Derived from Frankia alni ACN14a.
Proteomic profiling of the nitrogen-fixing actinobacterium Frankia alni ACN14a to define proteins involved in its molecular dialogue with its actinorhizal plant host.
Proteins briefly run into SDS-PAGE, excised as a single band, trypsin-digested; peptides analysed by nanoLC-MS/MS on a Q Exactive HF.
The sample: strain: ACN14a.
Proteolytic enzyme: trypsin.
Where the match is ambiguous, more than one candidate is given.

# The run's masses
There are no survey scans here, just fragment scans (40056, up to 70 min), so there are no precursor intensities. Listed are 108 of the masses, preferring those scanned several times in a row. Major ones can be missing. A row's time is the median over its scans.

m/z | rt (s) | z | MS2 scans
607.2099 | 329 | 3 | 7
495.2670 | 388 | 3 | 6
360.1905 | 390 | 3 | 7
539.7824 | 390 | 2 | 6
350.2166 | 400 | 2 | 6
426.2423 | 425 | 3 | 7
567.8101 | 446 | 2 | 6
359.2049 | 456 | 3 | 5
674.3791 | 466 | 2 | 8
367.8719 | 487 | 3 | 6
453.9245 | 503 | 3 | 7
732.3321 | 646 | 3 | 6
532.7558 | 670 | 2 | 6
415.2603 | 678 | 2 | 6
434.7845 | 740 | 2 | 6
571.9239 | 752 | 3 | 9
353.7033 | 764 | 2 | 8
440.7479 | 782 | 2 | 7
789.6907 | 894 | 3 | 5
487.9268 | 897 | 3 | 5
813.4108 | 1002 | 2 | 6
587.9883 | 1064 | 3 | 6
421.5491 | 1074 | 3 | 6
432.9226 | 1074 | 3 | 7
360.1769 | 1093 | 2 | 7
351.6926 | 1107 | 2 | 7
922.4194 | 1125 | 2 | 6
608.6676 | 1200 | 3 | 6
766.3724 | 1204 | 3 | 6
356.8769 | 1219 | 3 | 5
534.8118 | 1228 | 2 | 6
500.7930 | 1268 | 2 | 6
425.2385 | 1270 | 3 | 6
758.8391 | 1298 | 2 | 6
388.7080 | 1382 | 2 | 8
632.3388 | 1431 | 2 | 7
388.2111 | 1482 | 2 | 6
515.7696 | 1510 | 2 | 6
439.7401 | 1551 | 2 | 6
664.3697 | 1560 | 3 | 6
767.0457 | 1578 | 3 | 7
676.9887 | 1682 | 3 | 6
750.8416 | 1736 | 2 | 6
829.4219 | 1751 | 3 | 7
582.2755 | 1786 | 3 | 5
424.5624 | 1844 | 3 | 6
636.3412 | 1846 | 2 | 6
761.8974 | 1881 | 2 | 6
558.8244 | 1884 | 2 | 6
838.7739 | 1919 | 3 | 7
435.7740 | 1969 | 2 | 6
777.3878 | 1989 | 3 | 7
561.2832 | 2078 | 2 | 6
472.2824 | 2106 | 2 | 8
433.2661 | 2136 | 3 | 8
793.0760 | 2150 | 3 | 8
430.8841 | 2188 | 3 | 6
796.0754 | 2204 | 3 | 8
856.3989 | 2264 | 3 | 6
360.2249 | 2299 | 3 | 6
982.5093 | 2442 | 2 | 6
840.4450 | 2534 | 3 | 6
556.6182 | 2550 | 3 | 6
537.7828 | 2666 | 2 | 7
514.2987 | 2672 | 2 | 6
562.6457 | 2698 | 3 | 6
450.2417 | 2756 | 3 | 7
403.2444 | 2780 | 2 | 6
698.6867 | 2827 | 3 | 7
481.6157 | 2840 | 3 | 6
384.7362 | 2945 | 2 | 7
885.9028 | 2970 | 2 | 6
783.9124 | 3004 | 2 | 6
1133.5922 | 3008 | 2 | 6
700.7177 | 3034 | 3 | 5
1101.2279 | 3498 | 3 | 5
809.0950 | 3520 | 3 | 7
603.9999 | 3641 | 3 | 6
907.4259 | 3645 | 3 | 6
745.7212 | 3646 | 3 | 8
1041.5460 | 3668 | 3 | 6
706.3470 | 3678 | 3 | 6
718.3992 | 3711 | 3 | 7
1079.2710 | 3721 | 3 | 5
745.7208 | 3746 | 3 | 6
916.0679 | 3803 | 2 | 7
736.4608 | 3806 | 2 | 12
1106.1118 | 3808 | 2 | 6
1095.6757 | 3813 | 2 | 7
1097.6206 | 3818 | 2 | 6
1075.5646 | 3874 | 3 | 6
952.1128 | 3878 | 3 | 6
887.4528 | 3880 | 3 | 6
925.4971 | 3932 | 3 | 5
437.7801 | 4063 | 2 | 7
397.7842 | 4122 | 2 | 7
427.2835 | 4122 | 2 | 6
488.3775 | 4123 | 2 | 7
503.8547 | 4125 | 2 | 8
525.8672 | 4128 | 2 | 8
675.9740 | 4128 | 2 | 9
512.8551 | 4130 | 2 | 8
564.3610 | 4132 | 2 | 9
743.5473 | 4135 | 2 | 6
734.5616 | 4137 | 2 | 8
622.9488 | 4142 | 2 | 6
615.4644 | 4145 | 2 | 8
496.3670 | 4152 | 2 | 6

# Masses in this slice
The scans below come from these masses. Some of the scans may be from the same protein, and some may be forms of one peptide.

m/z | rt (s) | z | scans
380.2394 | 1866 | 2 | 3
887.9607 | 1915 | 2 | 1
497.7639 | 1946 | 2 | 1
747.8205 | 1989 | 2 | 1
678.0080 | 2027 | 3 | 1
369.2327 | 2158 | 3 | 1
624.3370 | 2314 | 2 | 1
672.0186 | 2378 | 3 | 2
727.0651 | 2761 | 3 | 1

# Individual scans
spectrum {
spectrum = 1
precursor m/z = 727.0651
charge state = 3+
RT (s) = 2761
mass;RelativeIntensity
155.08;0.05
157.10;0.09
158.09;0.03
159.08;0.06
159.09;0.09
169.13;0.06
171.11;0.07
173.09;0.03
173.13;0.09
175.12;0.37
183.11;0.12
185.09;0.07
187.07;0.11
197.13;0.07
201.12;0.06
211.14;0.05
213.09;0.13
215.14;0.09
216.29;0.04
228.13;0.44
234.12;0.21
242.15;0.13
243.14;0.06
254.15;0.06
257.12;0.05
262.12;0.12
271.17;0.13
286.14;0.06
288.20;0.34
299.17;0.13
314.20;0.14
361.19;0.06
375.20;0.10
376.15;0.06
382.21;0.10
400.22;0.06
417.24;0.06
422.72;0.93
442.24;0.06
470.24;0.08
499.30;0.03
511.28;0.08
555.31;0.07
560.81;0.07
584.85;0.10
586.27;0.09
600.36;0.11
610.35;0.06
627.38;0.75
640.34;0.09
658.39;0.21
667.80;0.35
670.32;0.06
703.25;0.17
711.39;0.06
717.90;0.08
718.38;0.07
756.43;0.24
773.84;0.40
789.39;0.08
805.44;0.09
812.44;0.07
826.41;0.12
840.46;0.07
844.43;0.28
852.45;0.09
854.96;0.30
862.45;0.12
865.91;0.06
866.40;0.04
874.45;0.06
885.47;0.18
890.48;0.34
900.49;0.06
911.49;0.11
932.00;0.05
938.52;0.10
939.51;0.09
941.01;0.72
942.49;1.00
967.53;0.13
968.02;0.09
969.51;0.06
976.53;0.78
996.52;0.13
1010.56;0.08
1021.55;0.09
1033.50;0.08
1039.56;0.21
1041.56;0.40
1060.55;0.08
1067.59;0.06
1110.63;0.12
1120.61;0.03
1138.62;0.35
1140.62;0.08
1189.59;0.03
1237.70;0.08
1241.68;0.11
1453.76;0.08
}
Labelled peaks: 155.08 (internal AT-H2O) | 157.10 (internal GV) | 158.09 (y1-NH3) | 159.08 (internal GE-CO) | 171.11 (internal VA) | 173.09 (internal AT) | 173.13 (internal TV-CO) | 175.12 (y1) | 183.11 (internal TV-H2O) | 185.09 (internal PD-CO) | 187.07 (internal GE) | 201.12 (internal TV) | 211.14 (internal PL) | 213.09 (internal PD) | 215.14 (internal LE-CO) | 228.13 (b3) | 243.14 (internal LE) | 271.17 (y2-NH3) | 286.14 (internal VGE) | 288.20 (y2) | 299.17 (b4) | 314.20 (y5^2) | 382.21 (b5-H2O) | 400.22 (b5) | 417.24 (y3) | 511.28 (b11-H2O^2) | 560.81 (b12-H2O^2) | 610.35 (y5-NH3) | 627.38 (y5) | 718.38 (y13-H2O^2) | 756.43 (y6) | 805.44 (y14^2) | 854.96 (y15^2) | 885.47 (y7) | 890.48 (y16^2) | 932.00 (y17-H2O^2) | 941.01 (y17^2) | 942.49 (y8) | 967.53 (y18-H2O^2) | 968.02 (y18-NH3^2) | 976.53 (y18^2) | 1021.55 (b11-H2O) | 1039.56 (b11) | 1041.56 (y9) | 1110.63 (a12) | 1120.61 (b12-H2O) | 1138.62 (b12) | 1140.62 (y10) | 1237.70 (b13) | 1241.68 (y11) | 1453.76 (y13)
Peptide call: AGVATAVRPDTVVGEEPLEIR (0.99)
Protein: Sulfur carrier protein FdhD (fdhD, Q0RN01)
Looks chimeric with: NFVGLATGTQEWTDPASGAKK, 3+, precursor 726.70. Ions: 262.12 (b2) | 361.19 (b3) | 658.39 (y7) | 1060.55 (y10) | 1189.59 (y11)

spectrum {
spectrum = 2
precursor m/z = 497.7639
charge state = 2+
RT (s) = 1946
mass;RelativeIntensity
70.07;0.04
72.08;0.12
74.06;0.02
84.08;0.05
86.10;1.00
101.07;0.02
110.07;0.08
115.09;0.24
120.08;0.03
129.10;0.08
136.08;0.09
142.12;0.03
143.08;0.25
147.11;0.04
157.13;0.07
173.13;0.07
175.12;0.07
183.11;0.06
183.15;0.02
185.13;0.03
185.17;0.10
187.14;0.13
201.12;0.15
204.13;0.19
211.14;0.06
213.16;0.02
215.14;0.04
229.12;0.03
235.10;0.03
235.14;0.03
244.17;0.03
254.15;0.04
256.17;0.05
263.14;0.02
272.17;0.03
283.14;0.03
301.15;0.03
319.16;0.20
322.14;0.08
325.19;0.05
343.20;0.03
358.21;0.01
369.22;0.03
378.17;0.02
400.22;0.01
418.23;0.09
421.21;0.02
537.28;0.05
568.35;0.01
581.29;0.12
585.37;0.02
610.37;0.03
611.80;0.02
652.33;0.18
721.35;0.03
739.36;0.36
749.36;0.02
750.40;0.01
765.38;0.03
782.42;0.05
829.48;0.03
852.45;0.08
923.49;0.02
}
Labelled peaks: 72.08 (Imm-V) | 84.08 (Imm-K-NH3) | 86.10 (Imm-L/I) | 115.09 (a2) | 129.10 (y1-H2O) | 136.08 (Imm-Y) | 143.08 (b2) | 147.11 (y1) | 157.13 (internal AL-CO) | 173.13 (internal LS-CO) | 183.11 (internal LS-H2O) | 185.13 (internal AL) | 201.12 (internal LS) | 204.13 (y2) | 235.14 (internal YV-CO) | 256.17 (b3) | 263.14 (internal YV) | 301.15 (y3-H2O) | 319.16 (y3) | 322.14 (internal SAY) | 325.19 (b4-H2O) | 343.20 (b4) | 378.17 (internal YVD) | 400.22 (y4-H2O) | 418.23 (y4) | 421.21 (internal SAYV) | 581.29 (y5) | 652.33 (y6) | 721.35 (y7-H2O) | 739.36 (y7) | 852.45 (y8) | 923.49 (y9)
Peptide call: AALSAYVDGK (0.99)
Protein: Uncharacterized protein (FRAAL0514, Q0RTB2)

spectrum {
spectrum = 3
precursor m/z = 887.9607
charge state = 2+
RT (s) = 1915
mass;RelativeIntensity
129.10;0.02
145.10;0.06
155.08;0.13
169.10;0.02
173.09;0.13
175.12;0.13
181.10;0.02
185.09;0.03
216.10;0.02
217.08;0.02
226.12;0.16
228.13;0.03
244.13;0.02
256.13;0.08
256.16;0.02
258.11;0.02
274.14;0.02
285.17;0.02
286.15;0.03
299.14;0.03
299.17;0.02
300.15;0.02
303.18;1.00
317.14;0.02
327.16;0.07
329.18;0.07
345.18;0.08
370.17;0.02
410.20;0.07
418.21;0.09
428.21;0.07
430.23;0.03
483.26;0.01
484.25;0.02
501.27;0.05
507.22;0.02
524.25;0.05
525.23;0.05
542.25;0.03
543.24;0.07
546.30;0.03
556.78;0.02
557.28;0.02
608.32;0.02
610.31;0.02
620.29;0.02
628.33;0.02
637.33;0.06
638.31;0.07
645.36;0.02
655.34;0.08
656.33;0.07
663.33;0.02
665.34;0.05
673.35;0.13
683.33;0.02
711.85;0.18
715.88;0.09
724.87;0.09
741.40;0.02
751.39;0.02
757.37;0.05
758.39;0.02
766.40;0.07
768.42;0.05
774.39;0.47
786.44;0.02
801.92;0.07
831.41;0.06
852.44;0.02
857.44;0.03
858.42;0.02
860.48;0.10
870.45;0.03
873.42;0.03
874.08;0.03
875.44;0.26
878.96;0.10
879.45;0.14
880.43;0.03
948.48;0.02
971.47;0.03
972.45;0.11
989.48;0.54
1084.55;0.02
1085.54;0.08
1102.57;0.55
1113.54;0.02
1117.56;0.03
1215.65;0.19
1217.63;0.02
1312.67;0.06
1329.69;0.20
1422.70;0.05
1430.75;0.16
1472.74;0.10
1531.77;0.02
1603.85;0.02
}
Labelled peaks: 145.10 (a2) | 155.08 (b2-H2O) | 173.09 (b2) | 175.12 (y1) | 216.10 (internal TN) | 226.12 (b3-H2O) | 228.13 (internal NL) | 244.13 (b3) | 256.13 (internal TAT-H2O) | 274.14 (internal TAT) | 285.17 (y2-H2O) | 286.15 (y2-NH3) | 299.14 (internal TTN-H2O) | 303.18 (y2) | 317.14 (internal TTN) | 327.16 (b4-H2O) | 329.18 (internal TNL) | 345.18 (b4) | 418.21 (y3) | 428.21 (b5-H2O) | 430.23 (internal TTNL) | 542.25 (b6-H2O) | 543.24 (b6-NH3) | 546.30 (y4) | 608.32 (y10^2) | 645.36 (a7) | 655.34 (b7-H2O) | 656.33 (b7-NH3) | 665.34 (y11^2) | 673.35 (b7) | 715.88 (y12^2) | 757.37 (y6-NH3) | 766.40 (y13^2) | 768.42 (b8-H2O) | 774.39 (y6) | 786.44 (b8) | 801.92 (y14^2) | 852.44 (y15^2) | 857.44 (y7-H2O) | 858.42 (y7-NH3) | 875.44 (y7) | 878.96 (parent-H2O^2) | 879.45 (parent-NH3^2) | 971.47 (y8-H2O) | 972.45 (y8-NH3) | 989.48 (y8) | 1084.55 (y9-H2O) | 1085.54 (y9-NH3) | 1102.57 (y9) | 1215.65 (y10) | 1312.67 (y11-NH3) | 1329.69 (y11) | 1430.75 (y12) | 1472.74 (b14)
Peptide call: ATATTNLLNTPMKDQR (0.99)
Protein: Uncharacterized protein (FRAAL0514, Q0RTB2)

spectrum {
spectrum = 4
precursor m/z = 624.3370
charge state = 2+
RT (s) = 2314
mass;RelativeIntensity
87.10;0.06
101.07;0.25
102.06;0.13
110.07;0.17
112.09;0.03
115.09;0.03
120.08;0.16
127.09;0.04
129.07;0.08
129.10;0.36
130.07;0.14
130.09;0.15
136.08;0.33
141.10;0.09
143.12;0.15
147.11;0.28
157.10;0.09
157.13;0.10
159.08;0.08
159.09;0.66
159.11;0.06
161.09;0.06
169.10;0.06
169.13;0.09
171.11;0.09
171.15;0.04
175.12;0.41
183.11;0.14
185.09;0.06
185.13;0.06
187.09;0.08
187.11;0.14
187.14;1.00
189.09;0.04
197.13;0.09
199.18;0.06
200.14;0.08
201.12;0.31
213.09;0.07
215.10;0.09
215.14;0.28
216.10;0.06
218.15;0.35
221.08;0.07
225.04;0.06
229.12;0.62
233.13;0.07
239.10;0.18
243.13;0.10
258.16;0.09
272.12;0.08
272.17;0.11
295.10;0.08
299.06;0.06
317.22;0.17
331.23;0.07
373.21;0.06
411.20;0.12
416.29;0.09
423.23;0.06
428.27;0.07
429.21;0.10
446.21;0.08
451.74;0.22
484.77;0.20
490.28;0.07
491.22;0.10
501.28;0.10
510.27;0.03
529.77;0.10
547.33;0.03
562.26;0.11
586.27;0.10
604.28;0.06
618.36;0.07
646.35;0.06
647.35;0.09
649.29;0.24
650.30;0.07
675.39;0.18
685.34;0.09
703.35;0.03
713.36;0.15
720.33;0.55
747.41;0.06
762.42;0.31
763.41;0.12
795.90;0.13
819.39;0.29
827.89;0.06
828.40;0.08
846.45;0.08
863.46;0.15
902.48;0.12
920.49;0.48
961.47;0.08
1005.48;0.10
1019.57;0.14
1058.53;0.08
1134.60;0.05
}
Labelled peaks: 129.10 (y1-H2O) | 130.09 (y1-NH3) | 147.11 (y1) | 200.14 (y2-H2O) | 201.12 (a2) | 216.10 (internal SGA) | 218.15 (y2) | 229.12 (b2) | 272.12 (internal DVG) | 317.22 (y3) | 416.29 (y4) | 423.23 (y9-H2O^2) | 451.74 (y10-H2O^2) | 501.28 (y11-H2O^2) | 510.27 (y11^2) | 547.33 (y5) | 618.36 (y6) | 675.39 (y7) | 762.42 (y8) | 846.45 (y9-NH3) | 863.46 (y9) | 902.48 (y10-H2O) | 920.49 (y10) | 1019.57 (y11)
Peptide call: LDVGTSGAMVVAK (0.99)
Protein: Pseudouridine synthase (rluD, Q0RNM8)

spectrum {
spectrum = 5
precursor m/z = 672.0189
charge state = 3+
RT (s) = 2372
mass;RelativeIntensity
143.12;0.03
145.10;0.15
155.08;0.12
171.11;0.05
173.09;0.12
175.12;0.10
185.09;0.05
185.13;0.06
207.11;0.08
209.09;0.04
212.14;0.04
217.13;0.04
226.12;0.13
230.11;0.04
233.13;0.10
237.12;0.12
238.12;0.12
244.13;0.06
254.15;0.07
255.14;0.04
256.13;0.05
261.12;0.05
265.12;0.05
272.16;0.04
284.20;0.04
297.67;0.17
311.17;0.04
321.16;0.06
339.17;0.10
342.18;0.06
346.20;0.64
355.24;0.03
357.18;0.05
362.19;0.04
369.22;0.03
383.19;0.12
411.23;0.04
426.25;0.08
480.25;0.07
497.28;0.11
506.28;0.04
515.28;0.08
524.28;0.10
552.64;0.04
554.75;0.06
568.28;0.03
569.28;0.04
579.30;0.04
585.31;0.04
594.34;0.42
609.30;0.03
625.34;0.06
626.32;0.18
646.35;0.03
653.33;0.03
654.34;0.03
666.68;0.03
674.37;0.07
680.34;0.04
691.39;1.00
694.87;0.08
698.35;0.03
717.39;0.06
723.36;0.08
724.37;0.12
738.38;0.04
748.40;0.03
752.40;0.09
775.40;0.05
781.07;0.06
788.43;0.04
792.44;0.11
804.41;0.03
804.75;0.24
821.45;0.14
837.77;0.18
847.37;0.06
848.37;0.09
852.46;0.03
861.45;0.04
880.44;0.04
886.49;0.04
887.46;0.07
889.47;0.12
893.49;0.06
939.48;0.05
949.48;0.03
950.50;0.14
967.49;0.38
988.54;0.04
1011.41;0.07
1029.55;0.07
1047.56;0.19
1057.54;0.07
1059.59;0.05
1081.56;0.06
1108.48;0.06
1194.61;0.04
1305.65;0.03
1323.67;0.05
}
Labelled peaks: 155.08 (internal PG) | 175.12 (y1) | 226.12 (b2-H2O) | 238.12 (internal PGT-H2O) | 244.13 (b2) | 254.15 (internal PGV) | 255.14 (y2-NH3) | 256.13 (internal PGT) | 297.67 (y6^2) | 342.18 (internal PPF) | 346.20 (y7^2) | 357.18 (internal PGTT) | 362.19 (b7^2) | 369.22 (y3) | 383.19 (internal PGVE) | 426.25 (y4) | 480.25 (b5-NH3) | 515.28 (y11-H2O^2) | 524.28 (y11^2) | 594.34 (y6) | 626.32 (b6) | 646.35 (y13^2) | 653.33 (b13-H2O^2) | 674.37 (y7-NH3) | 691.39 (y7) | 694.87 (y14^2) | 723.36 (b7) | 792.44 (y8) | 893.49 (y9) | 949.48 (b9-H2O) | 950.50 (y10) | 967.49 (b9) | 1029.55 (y11-H2O) | 1047.56 (y11) | 1194.61 (y12) | 1305.65 (b13-H2O) | 1323.67 (b13)
Peptide call: DKPGVEPPFPGTTPPAGPPR (0.99)
Protein: TIR domain-containing protein (FRAAL4720, Q0RGM6)

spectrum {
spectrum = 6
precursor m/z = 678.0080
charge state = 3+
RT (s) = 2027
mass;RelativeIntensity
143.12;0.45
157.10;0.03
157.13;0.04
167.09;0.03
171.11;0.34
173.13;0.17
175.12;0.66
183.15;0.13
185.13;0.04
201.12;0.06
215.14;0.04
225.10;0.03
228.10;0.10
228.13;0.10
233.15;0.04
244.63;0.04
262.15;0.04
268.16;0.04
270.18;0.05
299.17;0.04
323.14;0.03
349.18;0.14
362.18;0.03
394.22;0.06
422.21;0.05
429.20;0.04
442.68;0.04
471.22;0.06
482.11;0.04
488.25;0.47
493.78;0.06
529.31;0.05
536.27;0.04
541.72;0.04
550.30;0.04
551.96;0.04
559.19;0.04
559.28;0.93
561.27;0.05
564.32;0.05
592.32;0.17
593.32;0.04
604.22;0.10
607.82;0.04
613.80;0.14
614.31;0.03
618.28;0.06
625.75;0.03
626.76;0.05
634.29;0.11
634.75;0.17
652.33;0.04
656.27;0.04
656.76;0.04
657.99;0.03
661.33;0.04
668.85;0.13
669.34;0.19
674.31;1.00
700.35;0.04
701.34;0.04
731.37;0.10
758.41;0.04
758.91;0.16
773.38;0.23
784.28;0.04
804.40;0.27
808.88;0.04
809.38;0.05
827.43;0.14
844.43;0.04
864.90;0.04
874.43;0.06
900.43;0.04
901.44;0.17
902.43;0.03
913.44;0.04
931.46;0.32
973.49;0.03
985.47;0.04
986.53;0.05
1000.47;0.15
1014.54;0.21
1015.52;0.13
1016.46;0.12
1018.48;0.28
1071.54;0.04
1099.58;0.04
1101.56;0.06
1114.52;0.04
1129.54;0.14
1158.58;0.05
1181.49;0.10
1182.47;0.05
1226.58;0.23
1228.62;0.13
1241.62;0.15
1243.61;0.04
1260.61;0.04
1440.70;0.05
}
Labelled peaks: 143.12 (a2) | 171.11 (b2) | 173.13 (internal LS-CO) | 175.12 (y1) | 201.12 (internal LS) | 228.13 (internal VQ) | 244.63 (y4^2) | 270.18 (b3) | 422.21 (internal VQGH) | 429.20 (y8-NH3^2) | 471.22 (y4-NH3) | 488.25 (y4) | 559.28 (y5) | 564.32 (a6) | 592.32 (b6) | 674.31 (y6) | 773.38 (y7) | 804.40 (b8) | 808.88 (y16-H2O^2) | 809.38 (y16-NH3^2) | 874.43 (y8) | 901.44 (b9) | 913.44 (y9-H2O) | 931.46 (y9) | 1000.47 (y10-H2O) | 1014.54 (b10) | 1018.48 (y10) | 1101.56 (b11) | 1158.58 (b12) | 1228.62 (y12) | 1241.62 (b13-H2O) | 1440.70 (y14)
Peptide call: AVVQGHPDPLSGTVDAPTDR (0.99)
Protein: Pseudouridine synthase (rluD, Q0RNM8)

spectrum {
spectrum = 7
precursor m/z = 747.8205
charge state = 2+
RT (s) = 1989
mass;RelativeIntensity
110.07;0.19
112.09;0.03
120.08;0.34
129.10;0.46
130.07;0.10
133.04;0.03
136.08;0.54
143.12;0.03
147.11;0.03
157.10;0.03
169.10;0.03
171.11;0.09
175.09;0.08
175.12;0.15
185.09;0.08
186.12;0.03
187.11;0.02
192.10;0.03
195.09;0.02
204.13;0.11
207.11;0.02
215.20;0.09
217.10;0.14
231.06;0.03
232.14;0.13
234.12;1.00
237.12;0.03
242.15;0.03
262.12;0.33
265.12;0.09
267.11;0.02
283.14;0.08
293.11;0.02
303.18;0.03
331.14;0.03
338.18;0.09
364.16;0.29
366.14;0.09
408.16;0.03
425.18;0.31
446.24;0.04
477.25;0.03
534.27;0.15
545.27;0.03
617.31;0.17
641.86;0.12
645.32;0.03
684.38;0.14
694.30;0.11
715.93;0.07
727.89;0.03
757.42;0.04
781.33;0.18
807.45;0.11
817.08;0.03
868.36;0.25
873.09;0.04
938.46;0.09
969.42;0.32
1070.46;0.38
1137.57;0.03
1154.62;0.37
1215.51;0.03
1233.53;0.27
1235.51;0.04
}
Labelled peaks: 120.08 (Imm-F) | 129.10 (y1-H2O) | 133.04 (Imm-C(cam)) | 136.08 (Imm-Y) | 143.12 (internal GL-CO) | 147.11 (y1) | 171.11 (internal GL) | 186.12 (y2-H2O) | 187.11 (y2-NH3) | 204.13 (y2) | 234.12 (a2) | 237.12 (internal YT-CO) | 262.12 (b2) | 265.12 (internal YT) | 331.14 (internal C[Carbamidomethyl]GL) | 364.16 (y3) | 408.16 (b3-NH3) | 425.18 (b3) | 477.25 (y4) | 534.27 (y5) | 694.30 (y6) | 781.33 (y7) | 868.36 (y8) | 969.42 (y9) | 1070.46 (y10) | 1215.51 (y11-H2O) | 1233.53 (y11)
Peptide call: NFYTTSSC[Carbamidomethyl]GLC[Carbamidomethyl]GK (0.99)
Protein: Sulfur carrier protein FdhD (fdhD, Q0RN01)

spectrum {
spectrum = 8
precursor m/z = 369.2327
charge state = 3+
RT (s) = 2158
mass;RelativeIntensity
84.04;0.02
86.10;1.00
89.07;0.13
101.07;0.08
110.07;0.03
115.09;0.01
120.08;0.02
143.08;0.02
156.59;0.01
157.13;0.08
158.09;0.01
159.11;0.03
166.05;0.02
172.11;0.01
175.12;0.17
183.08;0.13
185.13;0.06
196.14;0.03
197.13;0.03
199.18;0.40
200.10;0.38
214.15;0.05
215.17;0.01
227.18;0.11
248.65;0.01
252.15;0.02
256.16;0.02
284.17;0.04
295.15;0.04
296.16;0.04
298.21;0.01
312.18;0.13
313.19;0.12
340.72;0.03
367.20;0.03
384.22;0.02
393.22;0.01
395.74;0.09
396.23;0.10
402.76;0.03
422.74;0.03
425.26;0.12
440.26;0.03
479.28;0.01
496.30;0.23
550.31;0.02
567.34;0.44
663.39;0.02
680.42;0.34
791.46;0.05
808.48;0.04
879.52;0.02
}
Labelled peaks: 84.04 (Imm-Q-NH3) | 86.10 (Imm-L/I) | 101.07 (Imm-Q) | 110.07 (Imm-H) | 115.09 (internal AA-CO) | 143.08 (internal AA) | 156.59 (y2^2) | 157.13 (internal LA-CO) | 158.09 (y1-NH3) | 172.11 (internal AQ-CO) | 175.12 (y1) | 185.13 (internal LA) | 199.18 (a2) | 200.10 (internal AQ) | 227.18 (b2) | 248.65 (y4^2) | 256.16 (internal IAA) | 284.17 (y5^2) | 295.15 (y2-NH3) | 298.21 (b3) | 312.18 (y2) | 313.19 (internal LAQ) | 340.72 (y6^2) | 384.22 (internal AQIA) | 393.22 (internal AAIH) | 396.23 (y7-NH3^2) | 425.26 (y3) | 440.26 (y8^2) | 479.28 (y4-NH3) | 496.30 (y4) | 550.31 (y5-NH3) | 567.34 (y5) | 663.39 (y6-NH3) | 680.42 (y6) | 808.48 (y7) | 879.52 (y8)
Peptide call: LLAQIAAIHR (0.99)
Protein: TIR domain-containing protein (FRAAL4720, Q0RGM6)

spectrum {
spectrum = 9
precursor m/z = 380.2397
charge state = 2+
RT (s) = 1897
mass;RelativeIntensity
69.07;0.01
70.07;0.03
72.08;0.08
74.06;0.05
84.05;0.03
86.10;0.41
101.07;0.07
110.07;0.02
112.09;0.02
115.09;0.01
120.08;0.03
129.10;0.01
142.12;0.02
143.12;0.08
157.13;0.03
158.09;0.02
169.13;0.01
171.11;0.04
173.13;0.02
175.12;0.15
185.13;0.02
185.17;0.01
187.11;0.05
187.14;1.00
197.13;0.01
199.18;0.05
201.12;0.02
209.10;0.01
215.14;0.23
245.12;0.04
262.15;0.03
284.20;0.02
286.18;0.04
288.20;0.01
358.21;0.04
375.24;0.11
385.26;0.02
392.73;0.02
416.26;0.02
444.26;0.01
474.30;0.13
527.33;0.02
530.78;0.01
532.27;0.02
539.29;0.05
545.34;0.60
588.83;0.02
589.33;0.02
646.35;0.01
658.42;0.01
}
Labelled peaks: 72.08 (Imm-V) | 74.06 (a1) | 86.10 (Imm-L/I) | 112.09 (Imm-R-NH3) | 143.12 (internal AV-CO) | 157.13 (internal LA-CO) | 158.09 (y1-NH3) | 171.11 (internal AV) | 173.13 (internal LS-CO) | 175.12 (y1) | 185.13 (internal LA) | 187.14 (a2) | 197.13 (b2-H2O) | 201.12 (internal LS) | 215.14 (b2) | 245.12 (y2-NH3) | 262.15 (y2) | 284.20 (internal LAV) | 286.18 (b3) | 358.21 (y3-NH3) | 375.24 (y3) | 474.30 (y4) | 527.33 (y5-H2O) | 545.34 (y5) | 658.42 (y6)
Peptide call: TLAVLSR (0.99)
Protein: TIR domain-containing protein (FRAAL4720, Q0RGM6)

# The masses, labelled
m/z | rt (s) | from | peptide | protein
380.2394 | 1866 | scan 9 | TLAVLSR | TIR domain-containing protein (Q0RGM6)
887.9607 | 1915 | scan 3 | ATATTNLLNTPMKDQR | Uncharacterized protein (Q0RTB2)
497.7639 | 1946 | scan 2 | AALSAYVDGK | Uncharacterized protein (Q0RTB2)
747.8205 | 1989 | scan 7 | NFYTTSSC[Carbamidomethyl]GLC[Carbamidomethyl]GK | fdhD
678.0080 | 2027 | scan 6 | AVVQGHPDPLSGTVDAPTDR | rluD
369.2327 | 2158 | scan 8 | LLAQIAAIHR | TIR domain-containing protein (Q0RGM6)
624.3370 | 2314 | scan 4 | LDVGTSGAMVVAK | rluD
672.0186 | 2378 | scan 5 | DKPGVEPPFPGTTPPAGPPR | TIR domain-containing protein (Q0RGM6)
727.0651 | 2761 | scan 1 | AGVATAVRPDTVVGEEPLEIR | fdhD

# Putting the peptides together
- Scans 1 and 7: 2 peptides of Sulfur carrier protein FdhD (fdhD, Q0RN01). These scans cover residues 6-26 and 134-146 of its 301 residues.
- Scans 2 and 3: 2 peptides of Uncharacterized protein (FRAAL0514, Q0RTB2). These scans cover residues 5-20 and 27-36 of its 55 residues.
- Scans 4 and 6: 2 peptides of Pseudouridine synthase (rluD, Q0RNM8). These scans cover residues 155-167 and 190-209 of its 325 residues.
- Scans 5, 8 and 9: 3 peptides of TIR domain-containing protein (FRAAL4720, Q0RGM6). These scans cover residues 59-65, 126-135 and 138-157 of its 161 residues.